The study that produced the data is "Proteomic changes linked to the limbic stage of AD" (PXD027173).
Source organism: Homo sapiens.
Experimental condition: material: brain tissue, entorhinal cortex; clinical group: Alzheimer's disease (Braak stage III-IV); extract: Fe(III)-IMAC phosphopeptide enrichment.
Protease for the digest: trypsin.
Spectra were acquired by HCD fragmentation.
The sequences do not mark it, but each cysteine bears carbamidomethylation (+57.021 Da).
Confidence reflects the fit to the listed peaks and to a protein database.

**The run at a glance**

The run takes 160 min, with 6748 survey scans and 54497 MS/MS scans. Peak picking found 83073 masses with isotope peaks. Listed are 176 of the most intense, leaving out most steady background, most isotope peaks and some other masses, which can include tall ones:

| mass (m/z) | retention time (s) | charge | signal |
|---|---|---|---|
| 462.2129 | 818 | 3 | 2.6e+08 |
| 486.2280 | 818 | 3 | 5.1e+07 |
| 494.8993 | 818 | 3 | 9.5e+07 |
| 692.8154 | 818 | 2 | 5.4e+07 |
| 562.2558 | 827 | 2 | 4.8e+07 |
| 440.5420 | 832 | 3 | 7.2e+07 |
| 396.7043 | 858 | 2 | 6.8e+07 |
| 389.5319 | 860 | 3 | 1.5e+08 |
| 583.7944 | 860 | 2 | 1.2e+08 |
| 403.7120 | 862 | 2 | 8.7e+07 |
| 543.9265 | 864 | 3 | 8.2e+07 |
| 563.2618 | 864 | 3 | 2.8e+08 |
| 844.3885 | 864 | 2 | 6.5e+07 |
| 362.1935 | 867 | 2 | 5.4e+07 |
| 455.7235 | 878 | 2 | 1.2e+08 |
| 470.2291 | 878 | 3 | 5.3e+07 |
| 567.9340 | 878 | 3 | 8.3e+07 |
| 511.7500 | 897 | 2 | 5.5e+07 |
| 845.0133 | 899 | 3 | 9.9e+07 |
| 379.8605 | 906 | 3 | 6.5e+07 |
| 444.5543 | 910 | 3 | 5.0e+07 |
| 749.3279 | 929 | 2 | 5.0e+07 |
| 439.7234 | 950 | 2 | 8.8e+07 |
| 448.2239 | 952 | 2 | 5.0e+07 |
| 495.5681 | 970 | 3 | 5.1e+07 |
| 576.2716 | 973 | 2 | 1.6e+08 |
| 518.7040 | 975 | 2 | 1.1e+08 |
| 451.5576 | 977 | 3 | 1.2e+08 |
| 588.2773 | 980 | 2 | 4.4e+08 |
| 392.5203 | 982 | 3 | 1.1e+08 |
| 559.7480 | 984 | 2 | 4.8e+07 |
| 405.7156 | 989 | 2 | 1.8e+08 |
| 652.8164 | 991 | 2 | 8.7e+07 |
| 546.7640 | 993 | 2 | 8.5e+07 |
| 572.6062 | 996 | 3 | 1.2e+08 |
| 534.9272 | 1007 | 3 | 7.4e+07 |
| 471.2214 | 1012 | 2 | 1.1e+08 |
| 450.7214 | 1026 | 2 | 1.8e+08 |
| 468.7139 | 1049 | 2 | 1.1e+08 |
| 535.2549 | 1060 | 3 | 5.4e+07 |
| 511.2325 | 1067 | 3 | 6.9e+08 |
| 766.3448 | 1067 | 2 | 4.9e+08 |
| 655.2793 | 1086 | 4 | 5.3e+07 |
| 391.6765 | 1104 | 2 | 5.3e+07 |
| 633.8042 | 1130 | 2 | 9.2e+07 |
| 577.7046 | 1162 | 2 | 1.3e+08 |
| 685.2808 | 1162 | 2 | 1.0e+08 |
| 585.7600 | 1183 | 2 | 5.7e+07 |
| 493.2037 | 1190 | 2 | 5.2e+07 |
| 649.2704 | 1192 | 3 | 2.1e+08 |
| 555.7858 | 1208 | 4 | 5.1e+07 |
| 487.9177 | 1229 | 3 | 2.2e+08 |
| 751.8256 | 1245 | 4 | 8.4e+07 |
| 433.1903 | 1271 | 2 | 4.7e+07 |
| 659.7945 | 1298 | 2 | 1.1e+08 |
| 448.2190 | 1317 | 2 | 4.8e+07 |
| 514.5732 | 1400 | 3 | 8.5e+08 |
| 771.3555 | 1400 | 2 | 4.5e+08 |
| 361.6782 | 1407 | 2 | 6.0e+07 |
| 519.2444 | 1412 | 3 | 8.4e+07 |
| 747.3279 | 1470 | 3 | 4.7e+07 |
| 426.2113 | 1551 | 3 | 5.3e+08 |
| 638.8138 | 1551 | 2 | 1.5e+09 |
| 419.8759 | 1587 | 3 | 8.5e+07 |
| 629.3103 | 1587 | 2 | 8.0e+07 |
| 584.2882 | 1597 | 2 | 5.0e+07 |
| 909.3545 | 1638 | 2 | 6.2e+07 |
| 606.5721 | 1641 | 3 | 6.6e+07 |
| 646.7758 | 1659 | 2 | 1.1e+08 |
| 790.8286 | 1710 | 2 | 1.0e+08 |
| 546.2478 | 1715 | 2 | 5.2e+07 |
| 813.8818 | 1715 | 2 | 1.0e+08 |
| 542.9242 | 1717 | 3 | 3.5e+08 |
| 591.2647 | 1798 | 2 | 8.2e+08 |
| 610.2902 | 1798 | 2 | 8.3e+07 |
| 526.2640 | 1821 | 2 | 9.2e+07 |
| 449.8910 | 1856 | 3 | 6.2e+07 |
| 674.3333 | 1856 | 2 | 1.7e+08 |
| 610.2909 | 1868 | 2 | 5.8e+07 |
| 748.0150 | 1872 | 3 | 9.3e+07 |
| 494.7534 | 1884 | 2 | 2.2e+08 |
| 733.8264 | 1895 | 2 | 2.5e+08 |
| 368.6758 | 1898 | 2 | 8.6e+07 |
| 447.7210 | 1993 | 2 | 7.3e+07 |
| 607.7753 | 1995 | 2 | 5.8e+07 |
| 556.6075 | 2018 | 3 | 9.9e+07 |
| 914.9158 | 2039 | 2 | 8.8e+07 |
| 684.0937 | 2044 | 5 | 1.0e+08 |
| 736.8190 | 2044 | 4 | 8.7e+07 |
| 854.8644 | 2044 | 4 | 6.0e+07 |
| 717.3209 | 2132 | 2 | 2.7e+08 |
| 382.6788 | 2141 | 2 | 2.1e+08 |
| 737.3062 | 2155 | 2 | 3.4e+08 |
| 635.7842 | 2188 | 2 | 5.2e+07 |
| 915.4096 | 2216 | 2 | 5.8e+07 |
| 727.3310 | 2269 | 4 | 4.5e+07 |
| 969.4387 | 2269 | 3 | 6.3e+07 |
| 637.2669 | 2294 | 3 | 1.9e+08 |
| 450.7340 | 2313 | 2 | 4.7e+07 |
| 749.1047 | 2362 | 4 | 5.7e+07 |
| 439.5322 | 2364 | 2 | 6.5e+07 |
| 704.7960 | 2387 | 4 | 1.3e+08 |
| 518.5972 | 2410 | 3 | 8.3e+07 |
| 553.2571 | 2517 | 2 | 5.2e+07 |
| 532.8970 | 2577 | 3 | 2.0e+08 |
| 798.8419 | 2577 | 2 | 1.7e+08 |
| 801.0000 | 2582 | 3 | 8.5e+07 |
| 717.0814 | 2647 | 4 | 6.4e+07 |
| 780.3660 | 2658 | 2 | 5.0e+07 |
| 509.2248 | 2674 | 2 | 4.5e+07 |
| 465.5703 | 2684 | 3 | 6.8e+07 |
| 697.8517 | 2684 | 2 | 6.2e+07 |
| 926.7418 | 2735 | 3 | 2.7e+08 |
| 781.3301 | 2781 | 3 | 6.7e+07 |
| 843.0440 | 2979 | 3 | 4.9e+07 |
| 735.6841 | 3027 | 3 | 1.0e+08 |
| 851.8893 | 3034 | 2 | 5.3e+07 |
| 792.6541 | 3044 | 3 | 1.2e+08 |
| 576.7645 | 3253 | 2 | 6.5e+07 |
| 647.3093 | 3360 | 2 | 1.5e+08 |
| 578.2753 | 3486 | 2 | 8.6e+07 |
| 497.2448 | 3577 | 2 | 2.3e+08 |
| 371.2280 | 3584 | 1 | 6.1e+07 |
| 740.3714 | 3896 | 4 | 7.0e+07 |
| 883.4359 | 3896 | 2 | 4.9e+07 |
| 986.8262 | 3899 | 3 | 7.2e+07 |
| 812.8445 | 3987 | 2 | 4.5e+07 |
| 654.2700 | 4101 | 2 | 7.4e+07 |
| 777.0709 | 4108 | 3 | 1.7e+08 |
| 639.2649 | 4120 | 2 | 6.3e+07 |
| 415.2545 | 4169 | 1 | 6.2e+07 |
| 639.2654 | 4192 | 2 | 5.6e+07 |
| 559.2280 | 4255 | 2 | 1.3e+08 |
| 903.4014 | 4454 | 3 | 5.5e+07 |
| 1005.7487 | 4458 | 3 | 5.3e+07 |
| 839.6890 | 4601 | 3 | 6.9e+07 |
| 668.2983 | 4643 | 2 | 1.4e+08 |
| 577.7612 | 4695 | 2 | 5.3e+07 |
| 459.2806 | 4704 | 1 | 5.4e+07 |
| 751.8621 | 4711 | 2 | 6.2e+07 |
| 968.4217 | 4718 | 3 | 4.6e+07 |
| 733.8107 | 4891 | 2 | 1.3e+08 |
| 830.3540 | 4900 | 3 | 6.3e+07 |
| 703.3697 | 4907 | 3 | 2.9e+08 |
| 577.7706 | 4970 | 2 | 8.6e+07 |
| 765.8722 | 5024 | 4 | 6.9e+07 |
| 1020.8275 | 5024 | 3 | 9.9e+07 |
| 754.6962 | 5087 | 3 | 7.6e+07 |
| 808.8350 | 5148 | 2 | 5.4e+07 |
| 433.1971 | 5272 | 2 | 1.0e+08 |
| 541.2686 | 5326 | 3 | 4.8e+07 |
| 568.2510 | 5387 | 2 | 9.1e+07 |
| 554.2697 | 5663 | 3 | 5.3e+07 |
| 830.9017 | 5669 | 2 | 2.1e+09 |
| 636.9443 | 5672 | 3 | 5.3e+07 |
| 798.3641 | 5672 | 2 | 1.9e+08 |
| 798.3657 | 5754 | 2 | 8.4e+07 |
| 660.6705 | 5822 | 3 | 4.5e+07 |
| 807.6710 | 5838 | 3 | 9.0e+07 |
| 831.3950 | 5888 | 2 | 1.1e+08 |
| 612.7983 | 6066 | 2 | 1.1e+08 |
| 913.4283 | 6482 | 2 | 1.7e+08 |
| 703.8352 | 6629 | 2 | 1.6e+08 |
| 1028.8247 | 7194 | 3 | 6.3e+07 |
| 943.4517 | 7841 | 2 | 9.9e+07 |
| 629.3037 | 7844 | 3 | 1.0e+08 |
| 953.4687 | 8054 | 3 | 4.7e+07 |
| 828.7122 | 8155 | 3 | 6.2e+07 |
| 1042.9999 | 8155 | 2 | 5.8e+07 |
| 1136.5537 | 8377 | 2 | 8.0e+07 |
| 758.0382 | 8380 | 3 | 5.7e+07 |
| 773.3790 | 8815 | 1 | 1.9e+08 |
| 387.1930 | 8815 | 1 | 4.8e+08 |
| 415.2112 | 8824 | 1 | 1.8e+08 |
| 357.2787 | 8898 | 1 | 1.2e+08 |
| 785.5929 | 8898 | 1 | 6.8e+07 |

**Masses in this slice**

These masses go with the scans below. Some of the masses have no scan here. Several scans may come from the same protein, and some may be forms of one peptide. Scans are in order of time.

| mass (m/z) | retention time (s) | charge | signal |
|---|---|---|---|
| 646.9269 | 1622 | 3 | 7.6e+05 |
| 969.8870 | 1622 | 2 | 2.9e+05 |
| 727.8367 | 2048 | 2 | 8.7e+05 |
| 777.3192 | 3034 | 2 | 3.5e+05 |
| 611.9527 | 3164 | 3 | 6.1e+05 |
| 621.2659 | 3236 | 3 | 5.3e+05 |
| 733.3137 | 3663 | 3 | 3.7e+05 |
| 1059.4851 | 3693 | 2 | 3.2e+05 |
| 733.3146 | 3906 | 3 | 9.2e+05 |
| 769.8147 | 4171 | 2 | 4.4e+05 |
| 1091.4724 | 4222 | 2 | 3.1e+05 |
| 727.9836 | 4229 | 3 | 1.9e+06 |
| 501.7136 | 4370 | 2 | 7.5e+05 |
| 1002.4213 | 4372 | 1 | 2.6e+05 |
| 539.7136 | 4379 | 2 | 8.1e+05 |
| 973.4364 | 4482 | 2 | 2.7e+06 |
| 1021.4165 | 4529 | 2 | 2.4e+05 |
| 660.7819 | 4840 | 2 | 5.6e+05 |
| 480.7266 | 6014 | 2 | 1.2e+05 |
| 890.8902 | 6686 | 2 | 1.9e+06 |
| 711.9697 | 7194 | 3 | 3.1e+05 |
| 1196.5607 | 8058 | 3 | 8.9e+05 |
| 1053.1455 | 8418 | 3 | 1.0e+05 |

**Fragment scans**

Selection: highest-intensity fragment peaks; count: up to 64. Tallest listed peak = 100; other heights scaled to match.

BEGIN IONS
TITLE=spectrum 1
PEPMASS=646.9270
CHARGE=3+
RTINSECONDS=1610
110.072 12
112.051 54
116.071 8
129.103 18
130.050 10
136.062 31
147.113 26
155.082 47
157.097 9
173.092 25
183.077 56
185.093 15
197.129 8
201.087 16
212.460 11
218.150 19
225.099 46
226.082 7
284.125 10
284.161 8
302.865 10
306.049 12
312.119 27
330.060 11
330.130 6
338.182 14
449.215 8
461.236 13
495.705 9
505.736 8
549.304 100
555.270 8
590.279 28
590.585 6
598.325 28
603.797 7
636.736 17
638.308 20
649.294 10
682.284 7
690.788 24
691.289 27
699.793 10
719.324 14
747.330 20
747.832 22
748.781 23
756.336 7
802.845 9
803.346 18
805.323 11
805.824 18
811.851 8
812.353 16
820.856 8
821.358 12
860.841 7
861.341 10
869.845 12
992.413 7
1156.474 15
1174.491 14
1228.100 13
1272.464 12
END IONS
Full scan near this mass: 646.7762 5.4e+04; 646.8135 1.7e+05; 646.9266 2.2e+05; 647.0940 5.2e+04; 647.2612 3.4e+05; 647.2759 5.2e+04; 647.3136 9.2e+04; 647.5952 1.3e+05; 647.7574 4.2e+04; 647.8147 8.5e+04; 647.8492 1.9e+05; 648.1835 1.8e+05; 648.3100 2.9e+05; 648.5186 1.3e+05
Sequence: EAELSHPSS(ph)DSEENEAK 0.60; else EAELSHPSSDS(ph)EENEAK 0.30
Same sequence; the site is what is uncertain.
From: Transient receptor potential cation channel subfamily M member 3 (TRPM3, Q9HCF6)
Assignments, taking the likeliest candidate: 110.072 Imm-H, 129.103 y1-H2O, 147.113 y1, 173.092 a2, 183.077 b2-H2O, 201.087 b2, 218.150 y2, 312.119 b3-H2O, 330.130 b3, 338.182 internal LSH, 461.236 y4, 495.705 y9-H3PO4++, 590.279 y5, 636.736 y11++, 649.294 b6-H2O, 690.788 b13-H3PO4++, 691.289 b13-H3PO4++ isotope, 699.793 y13-H3PO4++, 719.324 y6, 748.781 y13++, 756.336 y14-H3PO4++, 805.323 y14++, 805.824 y14++ isotope, 820.856 y15-H3PO4++, 821.358 y15-H3PO4++ isotope, 860.841 y15-H2O++, 861.341 y15-H2O++ isotope, 869.845 y15++, 1174.491 y11-H3PO4, 1272.464 y11

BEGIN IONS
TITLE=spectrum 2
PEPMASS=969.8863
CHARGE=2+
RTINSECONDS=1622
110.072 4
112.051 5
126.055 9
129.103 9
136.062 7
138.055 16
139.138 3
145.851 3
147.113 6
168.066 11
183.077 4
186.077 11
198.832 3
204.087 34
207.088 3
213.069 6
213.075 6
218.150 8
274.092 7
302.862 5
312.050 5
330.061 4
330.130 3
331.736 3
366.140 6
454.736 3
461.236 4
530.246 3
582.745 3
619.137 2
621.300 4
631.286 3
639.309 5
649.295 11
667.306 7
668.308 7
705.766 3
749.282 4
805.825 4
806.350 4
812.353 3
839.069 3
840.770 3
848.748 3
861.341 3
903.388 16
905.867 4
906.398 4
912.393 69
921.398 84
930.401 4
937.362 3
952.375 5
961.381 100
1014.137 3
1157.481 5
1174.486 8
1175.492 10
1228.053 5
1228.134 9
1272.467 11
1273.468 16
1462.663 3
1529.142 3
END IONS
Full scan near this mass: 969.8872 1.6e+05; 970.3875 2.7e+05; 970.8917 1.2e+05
Sequence: EAELSHPSS(ph)DSEENEAK 0.55; else EAELSHPS(ph)SDSEENEAK 0.35
Same sequence; the site is what is uncertain.
From: Transient receptor potential cation channel subfamily M member 3 (TRPM3, Q9HCF6)
Assignments, taking the likeliest candidate: 110.072 Imm-H, 129.103 y1-H2O, 147.113 y1, 183.077 b2-H2O, 218.150 y2, 330.130 b3, 461.236 y4, 530.246 b5, 639.309 a6, 649.295 b6-H2O, 667.306 b6, 806.350 y7, 1174.486 y11-H3PO4, 1175.492 y11-H3PO4 isotope, 1272.467 y11, 1273.468 y11 isotope

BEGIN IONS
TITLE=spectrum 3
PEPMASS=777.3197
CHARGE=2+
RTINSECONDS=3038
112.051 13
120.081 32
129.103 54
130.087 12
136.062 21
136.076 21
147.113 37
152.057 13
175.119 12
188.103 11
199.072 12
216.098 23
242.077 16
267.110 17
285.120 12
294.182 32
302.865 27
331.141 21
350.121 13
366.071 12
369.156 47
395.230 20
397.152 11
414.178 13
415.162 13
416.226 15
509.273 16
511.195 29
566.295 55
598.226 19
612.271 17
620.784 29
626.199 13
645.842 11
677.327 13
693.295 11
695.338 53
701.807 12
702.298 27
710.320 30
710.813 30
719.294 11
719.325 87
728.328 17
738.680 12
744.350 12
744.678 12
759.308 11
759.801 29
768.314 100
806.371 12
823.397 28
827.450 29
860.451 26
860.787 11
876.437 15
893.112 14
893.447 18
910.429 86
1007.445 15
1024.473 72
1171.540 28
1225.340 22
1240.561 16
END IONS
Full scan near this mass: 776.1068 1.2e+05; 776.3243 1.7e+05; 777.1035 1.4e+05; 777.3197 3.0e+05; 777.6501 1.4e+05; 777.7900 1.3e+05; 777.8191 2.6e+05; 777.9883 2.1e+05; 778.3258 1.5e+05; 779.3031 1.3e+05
Sequence: QSS(ph)FNSQEGNTFK 0.99
From: Transient receptor potential cation channel subfamily M member 3 (TRPM3, Q9HCF6)
Assignments: 120.081 Imm-F, 129.103 y1-H2O, 130.087 y1-NH3, 147.113 y1, 188.103 a2, 199.072 b2-NH3, 216.098 b2, 285.120 b3-H3PO4, 294.182 y2, 366.071 b3-NH3, 395.230 y3, 509.273 y4, 566.295 y5, 620.784 y11-H3PO4++, 626.199 b5-H2O, 677.327 y6-H2O, 695.338 y6, 728.328 precursor-H3PO4++, 768.314 precursor-H2O++, 806.371 y7-NH3, 823.397 y7, 910.429 y8, 1007.445 y9-NH3, 1024.473 y9, 1171.540 y10, 1240.561 y11-H3PO4

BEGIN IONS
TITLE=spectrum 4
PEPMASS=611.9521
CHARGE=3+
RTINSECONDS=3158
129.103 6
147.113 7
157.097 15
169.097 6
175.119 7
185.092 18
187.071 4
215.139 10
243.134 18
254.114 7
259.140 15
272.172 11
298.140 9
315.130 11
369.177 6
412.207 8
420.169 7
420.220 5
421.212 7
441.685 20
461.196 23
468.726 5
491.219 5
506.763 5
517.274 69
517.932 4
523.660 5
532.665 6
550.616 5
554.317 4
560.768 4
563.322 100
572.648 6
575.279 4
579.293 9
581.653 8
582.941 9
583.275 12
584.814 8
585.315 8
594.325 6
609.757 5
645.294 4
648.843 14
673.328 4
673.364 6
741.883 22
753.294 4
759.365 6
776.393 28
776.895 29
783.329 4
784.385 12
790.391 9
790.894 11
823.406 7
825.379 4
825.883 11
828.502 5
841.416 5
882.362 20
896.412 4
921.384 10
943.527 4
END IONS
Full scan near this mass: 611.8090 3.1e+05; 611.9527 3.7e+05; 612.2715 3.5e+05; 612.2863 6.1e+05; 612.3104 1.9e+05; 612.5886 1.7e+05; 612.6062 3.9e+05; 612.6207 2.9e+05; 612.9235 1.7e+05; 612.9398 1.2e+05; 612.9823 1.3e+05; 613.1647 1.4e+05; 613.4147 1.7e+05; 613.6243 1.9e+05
Sequence: SPS(ph)WQRPNQGVPSTGR 0.99
From: PDZ and LIM domain protein 5 (PDLIM5, Q96HC4)
Assignments: 157.097 a2, 175.119 y1, 185.092 b2, 254.114 b3-H3PO4, 259.140 y5++, 420.220 y4, 506.763 y10++, 517.274 y5, 560.768 b10-H3PO4++, 579.293 precursor-H3PO4+++, 582.941 y15+++, 583.275 y15+++ isotope, 584.814 y11++, 585.315 y11++ isotope, 609.757 b10++, 648.843 y12++, 673.364 y7, 741.883 y13++, 776.393 y14-H3PO4++, 776.895 y14-H3PO4++ isotope, 825.379 y14++

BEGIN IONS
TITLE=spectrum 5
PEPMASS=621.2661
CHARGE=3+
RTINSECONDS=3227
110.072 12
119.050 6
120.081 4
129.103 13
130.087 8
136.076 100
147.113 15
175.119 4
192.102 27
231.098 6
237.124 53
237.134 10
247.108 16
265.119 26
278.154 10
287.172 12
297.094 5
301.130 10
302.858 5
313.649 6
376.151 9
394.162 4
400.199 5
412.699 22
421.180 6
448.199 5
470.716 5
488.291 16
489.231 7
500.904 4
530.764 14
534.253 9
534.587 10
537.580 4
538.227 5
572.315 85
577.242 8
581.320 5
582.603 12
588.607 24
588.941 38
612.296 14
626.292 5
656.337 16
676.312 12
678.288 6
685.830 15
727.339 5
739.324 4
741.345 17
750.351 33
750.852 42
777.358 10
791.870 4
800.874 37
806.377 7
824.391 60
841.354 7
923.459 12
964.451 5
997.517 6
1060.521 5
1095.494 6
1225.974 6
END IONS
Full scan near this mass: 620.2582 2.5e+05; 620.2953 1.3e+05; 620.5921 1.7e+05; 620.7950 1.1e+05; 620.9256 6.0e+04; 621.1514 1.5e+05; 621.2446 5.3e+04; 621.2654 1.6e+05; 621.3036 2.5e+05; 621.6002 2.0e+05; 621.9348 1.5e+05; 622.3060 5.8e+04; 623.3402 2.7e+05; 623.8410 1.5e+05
Sequence: YTEFYHVPTHSDAS(ph)K 0.80; else YTEFYHVPTHS(ph)DASK 0.15
Same sequence; the site is what is uncertain.
From: PDZ and LIM domain protein 5 (PDLIM5, Q96HC4)
Assignments, taking the likeliest candidate: 110.072 Imm-H, 120.081 Imm-F, 129.103 y1-H2O, 130.087 y1-NH3, 136.076 Imm-Y, 147.113 y1, 231.098 internal TE, 237.124 a2, 237.134 internal HV, 247.108 b2-H2O, 265.119 b2, 287.172 y3-H3PO4, 301.130 internal YH, 313.649 y6-H3PO4++, 376.151 b3-H2O, 394.162 b3, 400.199 internal YHV, 412.699 y8-H3PO4++, 421.180 b6++, 448.199 internal FYH, 470.716 b7++, 489.231 y5-H3PO4, 530.764 y10-H3PO4++, 538.227 internal PTHSD, 577.242 internal EFYH, 588.607 precursor-H3PO4+++, 588.941 precursor-H3PO4+++ isotope, 612.296 y11-H3PO4++, 626.292 y6-H3PO4, 685.830 y12-H3PO4++, 727.339 y7-H3PO4, 739.324 b12++, 750.351 y13-H3PO4++, 750.852 y13-H3PO4++ isotope, 800.874 y14-H3PO4++, 824.391 y8-H3PO4, 841.354 b6, 923.459 y9-H3PO4, 1060.521 y10-H3PO4

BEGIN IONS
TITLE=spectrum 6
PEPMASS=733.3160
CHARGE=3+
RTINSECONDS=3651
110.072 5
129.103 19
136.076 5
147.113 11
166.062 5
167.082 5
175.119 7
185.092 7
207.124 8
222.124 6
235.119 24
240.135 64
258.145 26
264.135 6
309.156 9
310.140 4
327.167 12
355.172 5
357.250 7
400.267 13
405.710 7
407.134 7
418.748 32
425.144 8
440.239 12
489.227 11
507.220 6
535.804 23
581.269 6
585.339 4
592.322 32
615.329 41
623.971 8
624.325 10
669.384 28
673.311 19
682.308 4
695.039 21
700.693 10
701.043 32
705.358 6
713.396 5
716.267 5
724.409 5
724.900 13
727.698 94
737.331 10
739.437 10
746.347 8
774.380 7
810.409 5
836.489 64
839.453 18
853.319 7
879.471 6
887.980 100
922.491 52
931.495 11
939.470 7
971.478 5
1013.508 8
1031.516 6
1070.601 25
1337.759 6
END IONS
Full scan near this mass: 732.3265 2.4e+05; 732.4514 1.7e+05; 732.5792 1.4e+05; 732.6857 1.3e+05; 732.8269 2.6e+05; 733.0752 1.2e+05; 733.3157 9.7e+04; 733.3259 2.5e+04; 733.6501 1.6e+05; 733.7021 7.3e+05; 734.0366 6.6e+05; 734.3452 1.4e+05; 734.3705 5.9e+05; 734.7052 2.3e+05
Sequence: M(ox)GPSSS(ph)PIPSPSPS(ph)PTDPKR 0.55; else M(ox)GPSS(ph)SPIPSPSPS(ph)PTDPKR 0.15; else M(ox)GPS(ph)SSPIPSPSPS(ph)PTDPKR 0.15
Same sequence; the site is what is uncertain.
From: Protein kinase C gamma type (PRKCG, P05129)
Assignments, taking the likeliest candidate: 175.119 y1, 400.267 y3, 440.239 y8-H3PO4++, 489.227 y8++, 581.269 y10++, 624.325 y12-H3PO4++, 673.311 y12++, 713.396 y6, 853.319 b8, 879.471 y8-H3PO4

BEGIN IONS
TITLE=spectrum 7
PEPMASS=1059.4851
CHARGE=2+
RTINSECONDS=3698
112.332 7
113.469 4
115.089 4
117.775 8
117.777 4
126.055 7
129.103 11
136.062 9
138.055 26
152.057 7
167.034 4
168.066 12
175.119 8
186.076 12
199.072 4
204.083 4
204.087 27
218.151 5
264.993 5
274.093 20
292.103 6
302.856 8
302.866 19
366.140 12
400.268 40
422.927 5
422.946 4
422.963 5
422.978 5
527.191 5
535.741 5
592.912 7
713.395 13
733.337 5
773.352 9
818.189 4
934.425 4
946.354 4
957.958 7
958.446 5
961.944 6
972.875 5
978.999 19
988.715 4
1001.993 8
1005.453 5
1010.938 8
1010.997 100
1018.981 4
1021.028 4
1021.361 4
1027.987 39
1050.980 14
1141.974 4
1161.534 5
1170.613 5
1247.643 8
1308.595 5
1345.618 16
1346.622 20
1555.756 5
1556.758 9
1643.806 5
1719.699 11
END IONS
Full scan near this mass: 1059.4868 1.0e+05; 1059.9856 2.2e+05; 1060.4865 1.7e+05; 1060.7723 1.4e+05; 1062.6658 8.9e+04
Sequence: M(ox)GPSSSPIPSPSPS(ph)PTDPKR 0.75; else M(ox)GPSSSPIPSPS(ph)PSPTDPKR 0.15
Same sequence; the site is what is uncertain.
From: Protein kinase C gamma type (PRKCG, P05129)
Assignments, taking the likeliest candidate: 175.119 y1, 400.268 y3, 713.395 y6, 773.352 b8, 1050.980 precursor-NH3++, 1161.534 y10, 1247.643 y12-H3PO4, 1345.618 y12, 1346.622 y12 isotope, 1555.756 y14, 1556.758 y14 isotope

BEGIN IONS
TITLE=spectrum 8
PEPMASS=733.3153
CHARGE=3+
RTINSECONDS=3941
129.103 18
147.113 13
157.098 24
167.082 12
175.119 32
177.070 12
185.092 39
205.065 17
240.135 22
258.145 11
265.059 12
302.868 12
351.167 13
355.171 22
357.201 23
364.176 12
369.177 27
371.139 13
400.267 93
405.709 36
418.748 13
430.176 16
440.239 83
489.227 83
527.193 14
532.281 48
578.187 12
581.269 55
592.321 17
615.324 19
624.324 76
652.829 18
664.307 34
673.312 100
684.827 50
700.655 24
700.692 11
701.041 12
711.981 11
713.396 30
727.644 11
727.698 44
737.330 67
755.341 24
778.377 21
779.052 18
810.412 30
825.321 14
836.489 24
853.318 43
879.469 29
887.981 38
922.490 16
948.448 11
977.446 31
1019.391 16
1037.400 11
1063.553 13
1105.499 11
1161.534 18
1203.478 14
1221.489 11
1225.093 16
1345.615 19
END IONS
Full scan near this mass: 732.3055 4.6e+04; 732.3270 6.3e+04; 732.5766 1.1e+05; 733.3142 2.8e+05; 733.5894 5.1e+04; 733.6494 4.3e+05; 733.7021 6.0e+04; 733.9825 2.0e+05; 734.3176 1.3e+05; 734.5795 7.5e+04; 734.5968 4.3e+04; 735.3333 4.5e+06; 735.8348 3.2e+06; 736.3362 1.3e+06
Sequence: M(ox)GPSSS(ph)PIPSPSPS(ph)PTDPKR 0.45; else M(ox)GPS(ph)SSPIPSPSPS(ph)PTDPKR 0.30; else M(ox)GPSS(ph)SPIPSPSPS(ph)PTDPKR 0.15
Same sequence; the site is what is uncertain.
From: Protein kinase C gamma type (PRKCG, P05129)
Assignments, taking the likeliest candidate: 157.098 internal PS-CO, 167.082 internal PS-H2O, 175.119 y1, 177.070 a2, 185.092 internal PS, 205.065 b2, 265.059 internal S(ph)P, 357.201 y6++, 369.177 internal PSPS, 371.139 b4-H2O, 400.267 y3, 440.239 y8-H3PO4++, 489.227 y8++, 532.281 y10-H3PO4++, 578.187 internal PS(ph)PTD, 581.269 y10++, 624.324 y12-H3PO4++, 664.307 y12-H2O++, 673.312 y12++, 700.655 precursor-H3PO4+++, 711.981 precursor-CH4SO+++, 713.396 y6, 727.644 precursor-NH3+++, 755.341 b8-H3PO4, 778.377 y14++, 825.321 a8, 853.318 b8, 879.469 y8-H3PO4, 948.448 y18-H3PO4++, 977.446 y8, 1019.391 b10-H2O, 1037.400 b10, 1063.553 y10-H3PO4, 1161.534 y10, 1203.478 b12-H2O, 1221.489 b12, 1345.615 y12

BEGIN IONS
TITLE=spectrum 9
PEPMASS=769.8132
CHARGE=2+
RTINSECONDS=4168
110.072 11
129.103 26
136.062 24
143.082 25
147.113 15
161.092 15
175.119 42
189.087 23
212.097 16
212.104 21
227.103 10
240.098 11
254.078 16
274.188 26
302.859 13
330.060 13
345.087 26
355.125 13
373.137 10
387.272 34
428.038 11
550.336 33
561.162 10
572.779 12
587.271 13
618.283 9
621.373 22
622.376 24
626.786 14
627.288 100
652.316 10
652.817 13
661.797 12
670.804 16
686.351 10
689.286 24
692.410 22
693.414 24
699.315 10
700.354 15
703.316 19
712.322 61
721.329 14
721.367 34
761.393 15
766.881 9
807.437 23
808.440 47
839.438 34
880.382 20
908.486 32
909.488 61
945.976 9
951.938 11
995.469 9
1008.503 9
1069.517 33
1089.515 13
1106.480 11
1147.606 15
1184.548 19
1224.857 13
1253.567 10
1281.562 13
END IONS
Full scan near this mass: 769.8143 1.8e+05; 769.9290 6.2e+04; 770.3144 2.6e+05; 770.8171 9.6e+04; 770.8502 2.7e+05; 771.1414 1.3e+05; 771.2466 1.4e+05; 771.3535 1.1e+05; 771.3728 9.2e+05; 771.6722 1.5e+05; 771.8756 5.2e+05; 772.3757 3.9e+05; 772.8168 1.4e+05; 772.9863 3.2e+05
Sequence: TSS(ph)DCTDAAYIVR 0.98
From: Transient receptor potential cation channel subfamily M member 3 (TRPM3, Q9HCF6)
Assignments: 161.092 a2, 175.119 y1, 189.087 b2, 274.188 y2, 373.137 b4-H3PO4, 387.272 y3, 550.336 y4, 621.373 y5, 626.786 y11-H3PO4++, 692.410 y6, 807.437 y7, 908.486 y8

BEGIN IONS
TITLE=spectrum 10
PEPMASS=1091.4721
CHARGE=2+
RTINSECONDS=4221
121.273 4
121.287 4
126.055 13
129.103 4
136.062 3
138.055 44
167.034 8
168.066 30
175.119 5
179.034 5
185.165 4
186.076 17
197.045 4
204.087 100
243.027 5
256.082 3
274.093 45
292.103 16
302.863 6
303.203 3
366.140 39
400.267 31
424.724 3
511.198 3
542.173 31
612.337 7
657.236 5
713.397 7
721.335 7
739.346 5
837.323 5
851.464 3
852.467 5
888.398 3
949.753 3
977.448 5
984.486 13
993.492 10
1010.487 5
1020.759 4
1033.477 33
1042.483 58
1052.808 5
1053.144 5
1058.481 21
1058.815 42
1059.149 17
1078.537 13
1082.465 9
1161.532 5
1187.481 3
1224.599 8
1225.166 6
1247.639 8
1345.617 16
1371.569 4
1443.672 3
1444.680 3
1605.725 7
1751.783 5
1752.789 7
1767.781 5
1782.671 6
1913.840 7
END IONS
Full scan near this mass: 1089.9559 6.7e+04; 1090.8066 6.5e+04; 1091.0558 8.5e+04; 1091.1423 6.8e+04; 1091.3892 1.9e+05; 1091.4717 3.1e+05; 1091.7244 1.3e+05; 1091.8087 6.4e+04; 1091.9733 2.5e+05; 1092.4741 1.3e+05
Sequence: MGPSS(ph)SPIPSPSPS(ph)PTDPKR 0.35; else MGPS(ph)SSPIPSPSPS(ph)PTDPKR 0.25; else MGPSSS(ph)PIPSPSPS(ph)PTDPKR 0.20
Same sequence; the site is what is uncertain.
From: Protein kinase C gamma type (PRKCG, P05129)
Assignments, taking the likeliest candidate: 175.119 y1, 400.267 y3, 713.397 y6, 721.335 y13-NH3++, 739.346 b8-H3PO4, 837.323 b8, 977.448 y8, 1042.483 precursor-H3PO4++, 1082.465 precursor-H2O++, 1161.532 y10, 1187.481 b12-H2O, 1247.639 y12-H3PO4, 1345.617 y12, 1371.569 b14-H3PO4, 1782.671 b17

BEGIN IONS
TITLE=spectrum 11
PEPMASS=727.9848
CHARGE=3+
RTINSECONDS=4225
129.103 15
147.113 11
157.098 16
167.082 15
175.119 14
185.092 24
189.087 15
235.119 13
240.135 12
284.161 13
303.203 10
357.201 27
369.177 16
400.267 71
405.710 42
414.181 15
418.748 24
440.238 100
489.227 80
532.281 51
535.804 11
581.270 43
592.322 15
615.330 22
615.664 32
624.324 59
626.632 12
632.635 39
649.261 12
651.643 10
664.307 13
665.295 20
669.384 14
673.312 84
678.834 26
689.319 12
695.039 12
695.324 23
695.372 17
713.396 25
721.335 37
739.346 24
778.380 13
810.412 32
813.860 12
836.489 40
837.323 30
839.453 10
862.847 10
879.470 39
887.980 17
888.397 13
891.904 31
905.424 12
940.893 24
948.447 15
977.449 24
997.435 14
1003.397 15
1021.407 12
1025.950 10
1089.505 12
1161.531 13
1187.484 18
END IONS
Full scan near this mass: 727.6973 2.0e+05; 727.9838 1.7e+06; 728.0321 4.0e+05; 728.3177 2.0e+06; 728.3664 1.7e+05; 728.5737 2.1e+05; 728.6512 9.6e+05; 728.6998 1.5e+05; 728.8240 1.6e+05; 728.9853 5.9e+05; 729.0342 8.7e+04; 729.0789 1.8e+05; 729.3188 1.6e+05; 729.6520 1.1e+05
Sequence: MGPSSS(ph)PIPSPSPS(ph)PTDPKR 0.50; else MGPSS(ph)SPIPSPSPS(ph)PTDPKR 0.20; else MGPS(ph)SSPIPSPSPS(ph)PTDPKR 0.15
Same sequence; the site is what is uncertain.
From: Protein kinase C gamma type (PRKCG, P05129)
Assignments, taking the likeliest candidate: 157.098 internal PS-CO, 167.082 internal PS-H2O, 175.119 y1, 185.092 internal PS, 357.201 y6++, 369.177 internal PSPS, 400.267 y3, 440.238 y8-H3PO4++, 489.227 y8++, 532.281 y10-H3PO4++, 581.270 y10++, 624.324 y12-H3PO4++, 649.261 internal PSSS(ph)PI, 664.307 y12-H2O++, 665.295 y18+++, 673.312 y12++, 695.324 precursor-H3PO4+++, 713.396 y6, 721.335 y13-NH3++, 739.346 b8-H3PO4, 778.380 y14++, 837.323 b8, 879.470 y8-H3PO4, 948.447 y18-H3PO4++, 977.449 y8, 997.435 y18++, 1003.397 b10-H2O, 1021.407 b10, 1025.950 y19++, 1161.531 y10, 1187.484 b12-H2O

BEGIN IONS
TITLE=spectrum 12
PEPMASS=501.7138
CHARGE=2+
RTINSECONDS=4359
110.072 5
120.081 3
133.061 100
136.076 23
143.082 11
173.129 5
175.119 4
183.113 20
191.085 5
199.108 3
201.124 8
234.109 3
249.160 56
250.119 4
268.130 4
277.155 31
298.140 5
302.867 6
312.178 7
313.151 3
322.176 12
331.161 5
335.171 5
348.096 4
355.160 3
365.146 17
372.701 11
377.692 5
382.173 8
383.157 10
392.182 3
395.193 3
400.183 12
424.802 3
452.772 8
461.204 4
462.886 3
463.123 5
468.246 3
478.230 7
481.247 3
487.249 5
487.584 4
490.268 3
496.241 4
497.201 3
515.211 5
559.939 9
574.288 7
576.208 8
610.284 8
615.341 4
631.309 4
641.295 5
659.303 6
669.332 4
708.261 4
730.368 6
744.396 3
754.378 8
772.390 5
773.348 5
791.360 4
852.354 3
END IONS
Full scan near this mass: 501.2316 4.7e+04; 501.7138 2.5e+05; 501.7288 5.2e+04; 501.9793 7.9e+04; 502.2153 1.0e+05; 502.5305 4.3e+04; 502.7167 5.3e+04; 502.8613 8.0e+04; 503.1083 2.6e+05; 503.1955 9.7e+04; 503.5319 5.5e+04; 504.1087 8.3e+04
Sequence: IYIDS(ph)PTN 0.99
From: Sphingomyelin phosphodiesterase 3 (SMPD3, Q9NY59)
Assignments: 133.061 y1, 136.076 Imm-Y, 199.108 internal PT, 234.109 y2, 249.160 a2, 277.155 b2, 313.151 y3-H2O, 331.161 y3, 392.182 internal YID, 400.183 y4-H3PO4, 487.249 b4-H2O, 515.211 y5-H3PO4, 574.288 b5-H3PO4, 708.261 y6-H2O, 772.390 b7-H3PO4, 791.360 y7-H3PO4, 852.354 b7-H2O

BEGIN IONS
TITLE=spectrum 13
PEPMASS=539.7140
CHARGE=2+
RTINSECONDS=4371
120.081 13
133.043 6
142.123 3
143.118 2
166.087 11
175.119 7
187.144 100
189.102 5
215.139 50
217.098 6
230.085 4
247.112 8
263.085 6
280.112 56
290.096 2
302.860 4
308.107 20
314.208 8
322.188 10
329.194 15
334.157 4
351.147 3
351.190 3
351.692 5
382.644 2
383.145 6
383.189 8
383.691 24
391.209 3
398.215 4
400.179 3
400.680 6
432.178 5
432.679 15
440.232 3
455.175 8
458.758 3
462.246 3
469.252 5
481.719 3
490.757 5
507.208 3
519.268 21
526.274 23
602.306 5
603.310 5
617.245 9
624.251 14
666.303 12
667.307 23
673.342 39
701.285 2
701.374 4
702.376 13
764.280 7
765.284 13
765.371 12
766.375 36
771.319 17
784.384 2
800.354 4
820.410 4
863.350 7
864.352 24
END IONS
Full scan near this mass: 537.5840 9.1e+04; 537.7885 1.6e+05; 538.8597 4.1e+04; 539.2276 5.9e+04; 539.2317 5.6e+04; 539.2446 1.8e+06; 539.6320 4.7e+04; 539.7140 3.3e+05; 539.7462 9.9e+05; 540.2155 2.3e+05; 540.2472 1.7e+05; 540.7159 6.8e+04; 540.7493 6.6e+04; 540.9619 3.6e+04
Sequence: CFFGAS(ph)PGR 0.99
From: Protein kinase C gamma type (PRKCG, P05129)
Assignments: 120.081 Imm-F, 133.043 a1, 175.119 y1, 280.112 a2, 290.096 b2-H2O, 308.107 b2, 329.194 y3, 398.215 y4-H3PO4, 455.175 b3, 469.252 y5-H3PO4, 526.274 y6-H3PO4, 624.251 y6, 673.342 y7-H3PO4, 771.319 y7, 820.410 y8-H3PO4

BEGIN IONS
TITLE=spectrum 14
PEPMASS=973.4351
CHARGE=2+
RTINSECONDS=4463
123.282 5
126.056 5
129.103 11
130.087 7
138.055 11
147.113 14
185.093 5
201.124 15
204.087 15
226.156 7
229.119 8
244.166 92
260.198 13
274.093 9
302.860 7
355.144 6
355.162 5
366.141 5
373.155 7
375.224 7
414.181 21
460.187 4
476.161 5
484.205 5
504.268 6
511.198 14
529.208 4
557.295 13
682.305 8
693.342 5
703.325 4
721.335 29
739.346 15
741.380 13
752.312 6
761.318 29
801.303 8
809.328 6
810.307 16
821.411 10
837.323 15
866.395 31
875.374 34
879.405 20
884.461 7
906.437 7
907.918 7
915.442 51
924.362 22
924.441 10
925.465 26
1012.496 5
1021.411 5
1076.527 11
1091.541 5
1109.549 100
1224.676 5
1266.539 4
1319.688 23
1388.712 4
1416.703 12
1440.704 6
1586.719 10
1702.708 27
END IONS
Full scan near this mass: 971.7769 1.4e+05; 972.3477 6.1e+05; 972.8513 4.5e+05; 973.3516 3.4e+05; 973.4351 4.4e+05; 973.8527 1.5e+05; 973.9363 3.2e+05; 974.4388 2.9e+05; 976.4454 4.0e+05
Sequence: MGPSSS(ph)PIPSPSPSPTDPK 0.98
From: Protein kinase C gamma type (PRKCG, P05129)
Assignments: 129.103 y1-H2O, 130.087 y1-NH3, 147.113 y1, 185.093 internal PS, 226.156 y2-H2O, 244.166 y2, 355.144 b4-H2O, 373.155 b4, 460.187 b5, 529.208 b6-H3PO4, 557.295 y5, 739.346 b8-H3PO4, 741.380 y7, 809.328 a8, 837.323 b8, 879.405 y17++, 907.918 y18++, 924.441 precursor-H3PO4++, 925.465 y9, 1012.496 y10, 1021.411 b10, 1091.541 y11-H2O, 1109.549 y11, 1319.688 y13, 1388.712 y14-H3PO4, 1702.708 b17

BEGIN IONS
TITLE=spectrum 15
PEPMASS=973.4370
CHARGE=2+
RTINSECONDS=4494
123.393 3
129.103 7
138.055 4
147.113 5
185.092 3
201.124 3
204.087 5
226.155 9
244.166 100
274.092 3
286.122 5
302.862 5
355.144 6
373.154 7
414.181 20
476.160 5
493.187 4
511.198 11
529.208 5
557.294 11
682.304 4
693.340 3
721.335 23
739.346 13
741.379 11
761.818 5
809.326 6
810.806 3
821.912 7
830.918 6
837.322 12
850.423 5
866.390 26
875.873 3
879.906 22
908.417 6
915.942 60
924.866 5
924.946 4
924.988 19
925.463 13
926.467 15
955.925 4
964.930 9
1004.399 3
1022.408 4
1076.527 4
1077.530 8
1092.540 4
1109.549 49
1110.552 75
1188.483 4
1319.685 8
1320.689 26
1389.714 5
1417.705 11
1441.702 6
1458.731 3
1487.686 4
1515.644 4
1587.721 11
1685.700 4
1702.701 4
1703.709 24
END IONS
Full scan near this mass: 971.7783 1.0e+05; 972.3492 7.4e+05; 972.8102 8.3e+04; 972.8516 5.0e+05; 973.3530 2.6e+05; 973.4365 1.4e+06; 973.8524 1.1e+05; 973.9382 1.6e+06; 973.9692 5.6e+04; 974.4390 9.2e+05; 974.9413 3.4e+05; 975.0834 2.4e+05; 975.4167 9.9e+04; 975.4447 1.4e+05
The same precursor as scan 14. Shared peaks include scan 14's b17, y1, y2, y5, y7, y9, y11 and y13.
Sequence: MGPSSS(ph)PIPSPSPSPTDPK 0.85; else MGPSS(ph)SPIPSPSPSPTDPK 0.10
Same sequence; the site is what is uncertain.
From: Protein kinase C gamma type (PRKCG, P05129)
Assignments, taking the likeliest candidate: 129.103 y1-H2O, 147.113 y1, 226.155 y2-H2O, 244.166 y2, 286.122 b3, 355.144 b4-H2O, 373.154 b4, 529.208 b6-H3PO4, 557.294 y5, 739.346 b8-H3PO4, 741.379 y7, 809.326 a8, 837.322 b8, 925.463 y9, 926.467 y9 isotope, 964.930 precursor-NH3++, 1109.549 y11, 1319.685 y13, 1702.701 b17

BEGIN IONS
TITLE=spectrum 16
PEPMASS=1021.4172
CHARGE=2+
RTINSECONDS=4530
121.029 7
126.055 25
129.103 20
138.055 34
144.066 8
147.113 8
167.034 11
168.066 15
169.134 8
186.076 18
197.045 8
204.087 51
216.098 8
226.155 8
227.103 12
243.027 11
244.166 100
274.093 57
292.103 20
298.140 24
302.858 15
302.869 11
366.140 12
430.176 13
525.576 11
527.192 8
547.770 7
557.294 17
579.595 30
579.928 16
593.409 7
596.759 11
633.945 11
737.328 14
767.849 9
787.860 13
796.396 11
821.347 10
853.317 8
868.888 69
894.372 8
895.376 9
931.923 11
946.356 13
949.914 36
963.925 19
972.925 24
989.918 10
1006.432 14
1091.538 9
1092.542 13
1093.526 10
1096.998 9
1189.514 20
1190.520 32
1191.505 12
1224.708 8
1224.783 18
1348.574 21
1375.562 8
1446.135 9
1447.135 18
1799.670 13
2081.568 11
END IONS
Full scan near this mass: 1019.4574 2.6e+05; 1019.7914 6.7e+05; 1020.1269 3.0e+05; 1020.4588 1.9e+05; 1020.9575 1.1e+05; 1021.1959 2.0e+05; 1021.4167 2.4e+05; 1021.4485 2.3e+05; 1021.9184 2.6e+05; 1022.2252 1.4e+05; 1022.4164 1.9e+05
Relative to scan 15, this peptide measures about 95.96 Da heavier. Recurring here: scan 15's y1, y2 and y5.
Sequence: M(ox)GPSSS(ph)PIPSPSPS(ph)PTDPK 0.60; else M(ox)GPS(ph)SSPIPSPSPS(ph)PTDPK 0.15; else M(ox)GPSS(ph)SPIPSPSPS(ph)PTDPK 0.10
Same sequence; the site is what is uncertain.
From: Protein kinase C gamma type (PRKCG, P05129)
Assignments, taking the likeliest candidate: 129.103 y1-H2O, 147.113 y1, 226.155 y2-H2O, 244.166 y2, 557.294 y5, 821.347 y7, 853.317 b8, 1091.538 y11-H3PO4, 1189.514 y11

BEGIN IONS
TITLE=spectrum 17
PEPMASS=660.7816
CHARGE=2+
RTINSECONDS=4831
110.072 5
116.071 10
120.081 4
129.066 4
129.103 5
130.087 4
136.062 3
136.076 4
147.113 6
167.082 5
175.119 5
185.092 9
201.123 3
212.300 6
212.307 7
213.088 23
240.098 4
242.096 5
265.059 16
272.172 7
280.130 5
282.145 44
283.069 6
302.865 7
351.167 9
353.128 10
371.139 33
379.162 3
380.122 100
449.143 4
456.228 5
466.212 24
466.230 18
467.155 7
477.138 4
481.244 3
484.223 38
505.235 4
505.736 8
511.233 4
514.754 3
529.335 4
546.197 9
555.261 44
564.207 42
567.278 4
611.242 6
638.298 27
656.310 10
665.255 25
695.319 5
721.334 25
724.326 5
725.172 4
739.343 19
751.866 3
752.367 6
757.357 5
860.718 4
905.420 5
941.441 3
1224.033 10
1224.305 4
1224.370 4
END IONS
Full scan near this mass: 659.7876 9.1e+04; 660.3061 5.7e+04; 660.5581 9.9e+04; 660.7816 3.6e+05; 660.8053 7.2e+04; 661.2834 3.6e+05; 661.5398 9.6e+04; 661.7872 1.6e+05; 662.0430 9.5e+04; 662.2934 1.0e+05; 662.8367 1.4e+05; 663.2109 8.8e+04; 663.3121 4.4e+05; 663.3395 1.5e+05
Sequence: MGPSSSPIPSPS(ph)P 0.90
From: Protein kinase C gamma type (PRKCG, P05129)
Assignments: 116.071 y1, 185.092 y2-H3PO4, 265.059 y2-H2O, 282.145 y3-H3PO4, 283.069 y2, 380.122 y3, 449.143 y4-H2O, 466.230 y5-H3PO4, 467.155 y4, 546.197 y5-H2O, 564.207 y5, 739.343 b8-H2O, 757.357 b8, 941.441 b10

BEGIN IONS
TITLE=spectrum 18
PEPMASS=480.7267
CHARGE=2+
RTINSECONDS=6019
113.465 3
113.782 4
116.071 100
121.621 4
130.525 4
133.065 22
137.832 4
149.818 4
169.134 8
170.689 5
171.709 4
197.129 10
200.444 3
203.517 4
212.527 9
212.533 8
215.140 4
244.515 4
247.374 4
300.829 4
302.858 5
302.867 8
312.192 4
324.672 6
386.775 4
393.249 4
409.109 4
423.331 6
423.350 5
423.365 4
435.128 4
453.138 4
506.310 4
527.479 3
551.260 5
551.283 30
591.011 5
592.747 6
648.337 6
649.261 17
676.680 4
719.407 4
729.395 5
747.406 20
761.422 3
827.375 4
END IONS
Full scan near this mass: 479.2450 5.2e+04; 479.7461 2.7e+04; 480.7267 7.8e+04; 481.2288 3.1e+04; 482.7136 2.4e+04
Sequence: S(ph)PTSPVPVP 0.60; else SPTS(ph)PVPVP 0.30; else SPT(ph)SPVPVP 0.05
Same sequence; the site is what is uncertain.
From: Protein kinase C gamma type (PRKCG, P05129)
Assignments, taking the likeliest candidate: 116.071 y1, 197.129 y2-H2O, 215.140 y2, 312.192 y3, 393.249 y4-H2O, 435.128 b4-H2O, 453.138 b4, 551.283 b6-H3PO4, 648.337 b7-H3PO4, 649.261 b6, 747.406 b8-H3PO4, 827.375 b8-H2O

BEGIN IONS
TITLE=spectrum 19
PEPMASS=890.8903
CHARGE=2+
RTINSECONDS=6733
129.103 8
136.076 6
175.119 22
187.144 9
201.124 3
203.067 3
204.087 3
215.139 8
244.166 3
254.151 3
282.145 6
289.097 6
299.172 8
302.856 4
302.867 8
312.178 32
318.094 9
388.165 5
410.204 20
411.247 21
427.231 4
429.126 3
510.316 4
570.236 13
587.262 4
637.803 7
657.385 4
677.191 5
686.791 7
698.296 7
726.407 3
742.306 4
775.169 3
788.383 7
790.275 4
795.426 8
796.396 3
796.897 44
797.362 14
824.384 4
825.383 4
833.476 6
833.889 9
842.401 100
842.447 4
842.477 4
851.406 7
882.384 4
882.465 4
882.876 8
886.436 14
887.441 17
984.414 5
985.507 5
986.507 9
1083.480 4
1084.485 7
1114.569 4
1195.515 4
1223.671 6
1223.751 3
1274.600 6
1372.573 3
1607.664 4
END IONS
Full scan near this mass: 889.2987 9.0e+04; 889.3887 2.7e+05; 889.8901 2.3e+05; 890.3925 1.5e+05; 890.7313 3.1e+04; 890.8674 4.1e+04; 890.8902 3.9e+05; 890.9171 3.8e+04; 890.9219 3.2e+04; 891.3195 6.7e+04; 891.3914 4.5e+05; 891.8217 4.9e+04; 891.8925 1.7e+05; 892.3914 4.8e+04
Sequence: (pyro)-QGLQCQVCS(ph)FVVHR 0.99
From: Protein kinase C gamma type (PRKCG, P05129)
Assignments: 175.119 y1, 254.151 a3, 282.145 b3, 299.172 internal GLQ, 312.178 y2, 388.165 internal CQV, 410.204 b4, 411.247 y3, 510.316 y4, 570.236 b5, 657.385 y5, 698.296 b6, 726.407 y6-H3PO4, 797.362 b7, 824.384 y6, 886.436 y7-H3PO4, 984.414 y7, 985.507 y8-H3PO4, 1083.480 y8

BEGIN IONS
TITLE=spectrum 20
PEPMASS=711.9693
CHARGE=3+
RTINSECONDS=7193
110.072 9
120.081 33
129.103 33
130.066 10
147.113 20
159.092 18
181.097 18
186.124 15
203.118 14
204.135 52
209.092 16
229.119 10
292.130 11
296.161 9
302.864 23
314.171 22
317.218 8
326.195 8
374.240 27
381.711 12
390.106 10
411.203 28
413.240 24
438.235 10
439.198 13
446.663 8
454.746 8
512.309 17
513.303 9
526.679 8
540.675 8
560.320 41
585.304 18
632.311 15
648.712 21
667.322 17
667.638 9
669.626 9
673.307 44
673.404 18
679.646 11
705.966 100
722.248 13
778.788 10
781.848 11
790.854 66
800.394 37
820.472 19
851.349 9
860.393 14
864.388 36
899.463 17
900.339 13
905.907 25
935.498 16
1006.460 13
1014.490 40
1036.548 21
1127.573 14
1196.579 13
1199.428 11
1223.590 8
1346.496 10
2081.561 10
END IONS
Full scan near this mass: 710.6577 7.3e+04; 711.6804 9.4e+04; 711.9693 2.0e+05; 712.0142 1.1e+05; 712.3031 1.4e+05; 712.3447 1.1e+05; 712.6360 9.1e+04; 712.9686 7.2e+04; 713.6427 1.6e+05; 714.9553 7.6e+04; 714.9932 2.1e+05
Sequence: QPT(ph)FCSHCTDFIWGIGK 0.98
From: Protein kinase C gamma type (PRKCG, P05129)
Assignments: 110.072 Imm-H, 120.081 Imm-F, 129.103 y1-H2O, 147.113 y1, 159.092 Imm-W, 186.124 y2-H2O, 204.135 y2, 209.092 b2-NH3, 317.218 y3, 374.240 y4, 390.106 b3-NH3, 540.675 b8-H2O++, 560.320 y5, 648.712 b10-H2O++, 667.322 y11++, 673.404 y6, 705.966 precursor-H2O+++, 722.248 b11-H2O++, 778.788 b12-H2O++, 781.848 y13-H2O++, 790.854 y13++, 820.472 y7, 864.388 y14++, 900.339 b14-H2O++, 905.907 y15-H3PO4++, 935.498 y8, 1036.548 y9, 1196.579 y10

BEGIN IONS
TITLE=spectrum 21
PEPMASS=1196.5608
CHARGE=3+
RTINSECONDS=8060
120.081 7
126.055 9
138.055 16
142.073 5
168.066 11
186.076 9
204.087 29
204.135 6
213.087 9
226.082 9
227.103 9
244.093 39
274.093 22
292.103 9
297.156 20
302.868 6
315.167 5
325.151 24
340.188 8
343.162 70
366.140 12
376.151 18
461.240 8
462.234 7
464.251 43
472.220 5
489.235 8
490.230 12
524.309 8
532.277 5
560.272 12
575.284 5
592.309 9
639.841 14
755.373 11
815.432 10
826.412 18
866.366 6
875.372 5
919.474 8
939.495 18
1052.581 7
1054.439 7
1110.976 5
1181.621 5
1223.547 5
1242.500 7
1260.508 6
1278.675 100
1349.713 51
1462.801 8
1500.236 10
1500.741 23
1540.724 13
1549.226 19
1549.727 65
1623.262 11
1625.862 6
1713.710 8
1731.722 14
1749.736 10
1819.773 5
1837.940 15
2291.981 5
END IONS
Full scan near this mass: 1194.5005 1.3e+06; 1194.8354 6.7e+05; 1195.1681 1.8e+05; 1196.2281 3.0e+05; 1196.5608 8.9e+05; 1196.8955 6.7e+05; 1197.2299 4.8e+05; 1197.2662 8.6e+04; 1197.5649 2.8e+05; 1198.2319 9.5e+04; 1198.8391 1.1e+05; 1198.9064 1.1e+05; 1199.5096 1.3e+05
Sequence: ENVFPGT(ph)TTRTFCGTPDYIAPEIIAYQPYGK picked at isotope +1 0.30; else ENVFPGTT(ph)TRTFCGTPDYIAPEIIAYQPYGK picked at isotope +1 0.25; else ENVFPGTTT(ph)RTFCGTPDYIAPEIIAYQPYGK picked at isotope +1 0.20; else ENVFPGTTTRT(ph)FCGTPDYIAPEIIAYQPYGK picked at isotope +1 0.20
Same sequence; the site is what is uncertain.
From: Protein kinase C gamma type (PRKCG, P05129)
Assignments, taking the likeliest candidate: 120.081 Imm-F, 204.135 y2, 213.087 internal PD, 226.082 b2-H2O, 227.103 internal PE, 244.093 b2, 315.167 a3, 325.151 b3-H2O, 340.188 internal PEI, 343.162 b3, 376.151 internal PDY, 462.234 a4, 464.251 y4, 472.220 b4-H2O, 489.235 internal PDYI, 490.230 b4, 524.309 internal PEIIA, 560.272 internal PDYIA, 575.284 y5-NH3, 592.309 y5, 639.841 y11++, 755.373 y6, 826.412 y7, 866.366 b15-H2O++, 875.372 b15++, 919.474 y16++, 939.495 y8, 1052.581 y9, 1110.976 b19-NH3++, 1181.621 y10, 1278.675 y11, 1349.713 y12, 1462.801 y13, 1500.236 y27-H3PO4++, 1500.741 y27-H3PO4++ isotope, 1540.724 y27-NH3++, 1549.226 y27++, 1549.727 y27++ isotope, 1625.862 y14, 1731.722 b15-H2O, 1749.736 b15, 1837.940 y16, 2291.981 b20-NH3

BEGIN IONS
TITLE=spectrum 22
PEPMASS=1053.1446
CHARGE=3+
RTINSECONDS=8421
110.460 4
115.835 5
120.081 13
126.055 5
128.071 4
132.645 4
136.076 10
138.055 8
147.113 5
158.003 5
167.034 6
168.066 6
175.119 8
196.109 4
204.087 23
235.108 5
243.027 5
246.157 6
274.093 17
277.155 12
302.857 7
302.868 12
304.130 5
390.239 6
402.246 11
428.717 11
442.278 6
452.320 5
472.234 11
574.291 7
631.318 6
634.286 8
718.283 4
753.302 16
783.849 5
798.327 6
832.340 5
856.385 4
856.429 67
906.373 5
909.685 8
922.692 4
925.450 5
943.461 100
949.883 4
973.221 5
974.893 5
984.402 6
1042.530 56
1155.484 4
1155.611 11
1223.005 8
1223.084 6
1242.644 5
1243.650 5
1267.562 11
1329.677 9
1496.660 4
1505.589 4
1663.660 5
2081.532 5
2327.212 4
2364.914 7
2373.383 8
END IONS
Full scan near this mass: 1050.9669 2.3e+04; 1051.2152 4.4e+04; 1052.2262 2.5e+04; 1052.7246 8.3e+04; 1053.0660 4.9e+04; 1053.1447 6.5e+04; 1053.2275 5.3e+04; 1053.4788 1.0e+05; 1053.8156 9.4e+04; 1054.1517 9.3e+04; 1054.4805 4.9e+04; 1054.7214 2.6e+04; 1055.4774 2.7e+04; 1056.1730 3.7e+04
Sequence: IYIDS(ph)PTNTS(ph)ISAASFSSLVSPQGGDGVAR 0.50; else IYIDS(ph)PTNT(ph)SISAASFSSLVSPQGGDGVAR 0.20; else IYIDS(ph)PT(ph)NTSISAASFSSLVSPQGGDGVAR 0.10
Same sequence; the site is what is uncertain.
From: Sphingomyelin phosphodiesterase 3 (SMPD3, Q9NY59), if the peptide is right
Assignments, taking the likeliest candidate: 120.081 Imm-F, 136.076 Imm-Y, 175.119 y1, 235.108 internal SF, 246.157 y2, 277.155 b2, 390.239 b3, 402.246 y4, 428.717 y9++, 472.234 y10++, 574.291 y6, 631.318 y7, 856.429 y9, 925.450 y10-H2O, 943.461 y10, 984.402 b8, 1042.530 y11, 1155.611 y12, 1242.644 y13, 1243.650 y13 isotope, 1267.562 b11-H3PO4, 1329.677 y14, 1496.660 b14-H3PO4, 1505.589 b13-H2O, 1663.660 b15-H2O

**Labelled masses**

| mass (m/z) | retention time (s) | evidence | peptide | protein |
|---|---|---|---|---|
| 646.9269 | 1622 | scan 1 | EAELSHPSS(ph)DSEENEAK (site uncertain) | TRPM3 |
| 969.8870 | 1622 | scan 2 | EAELSHPSS(ph)DSEENEAK (site uncertain) | TRPM3 |
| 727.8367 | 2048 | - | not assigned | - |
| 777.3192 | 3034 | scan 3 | QSS(ph)FNSQEGNTFK | TRPM3 |
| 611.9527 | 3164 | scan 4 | SPS(ph)WQRPNQGVPSTGR | PDLIM5 |
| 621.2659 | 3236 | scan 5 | YTEFYHVPTHSDAS(ph)K (site uncertain) | PDLIM5 |
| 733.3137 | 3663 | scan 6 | M(ox)GPSSS(ph)PIPSPSPS(ph)PTDPKR (site uncertain) | PRKCG |
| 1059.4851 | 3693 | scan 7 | M(ox)GPSSSPIPSPSPS(ph)PTDPKR (site uncertain) | PRKCG |
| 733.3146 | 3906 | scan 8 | M(ox)GPSSS(ph)PIPSPSPS(ph)PTDPKR (site uncertain) | PRKCG |
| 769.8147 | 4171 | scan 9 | TSS(ph)DCTDAAYIVR | TRPM3 |
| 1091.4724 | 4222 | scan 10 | MGPSS(ph)SPIPSPSPS(ph)PTDPKR (site uncertain) | PRKCG |
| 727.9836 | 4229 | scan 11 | MGPSSS(ph)PIPSPSPS(ph)PTDPKR (site uncertain) | PRKCG |
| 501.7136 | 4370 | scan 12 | IYIDS(ph)PTN | SMPD3 |
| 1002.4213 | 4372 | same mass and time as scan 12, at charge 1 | IYIDS(ph)PTN | SMPD3 |
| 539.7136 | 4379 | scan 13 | CFFGAS(ph)PGR | PRKCG |
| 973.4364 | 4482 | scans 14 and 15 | MGPSSS(ph)PIPSPSPSPTDPK | PRKCG |
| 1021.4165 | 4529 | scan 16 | M(ox)GPSSS(ph)PIPSPSPS(ph)PTDPK (site uncertain) | PRKCG |
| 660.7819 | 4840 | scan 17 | MGPSSSPIPSPS(ph)P | PRKCG |
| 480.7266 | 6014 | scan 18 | S(ph)PTSPVPVP (site uncertain) | PRKCG |
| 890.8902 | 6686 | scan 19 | (pyro)-QGLQCQVCS(ph)FVVHR | PRKCG |
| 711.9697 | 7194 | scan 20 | QPT(ph)FCSHCTDFIWGIGK | PRKCG |
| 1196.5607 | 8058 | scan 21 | ENVFPGT(ph)TTRTFCGTPDYIAPEIIAYQPYGK picked at isotope +1 (site uncertain) | PRKCG |
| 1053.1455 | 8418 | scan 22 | IYIDS(ph)PTNTS(ph)ISAASFSSLVSPQGGDGVAR (only a guess) | SMPD3, if the peptide is right |

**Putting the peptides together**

- Scans 1, 2, 3 and 9: 3 peptides of Transient receptor potential cation channel subfamily M member 3 (TRPM3, Q9HCF6). These scans cover residues 1310-1335 and 1612-1628 of its 1732 residues.
- Scans 4 and 5: 2 peptides of PDZ and LIM domain protein 5 (PDLIM5, Q96HC4). These scans cover residues 247-261 and 360-375 of its 596 residues.
- Scans 6, 7, 8, 10, 11, 13, 14, 15, 16, 17, 18, 19, 20 and 21: 8 peptides of Protein kinase C gamma type (PRKCG, P05129). These scans cover residues 45-75, 317-345, 504-534 and 687-695 of its 697 residues.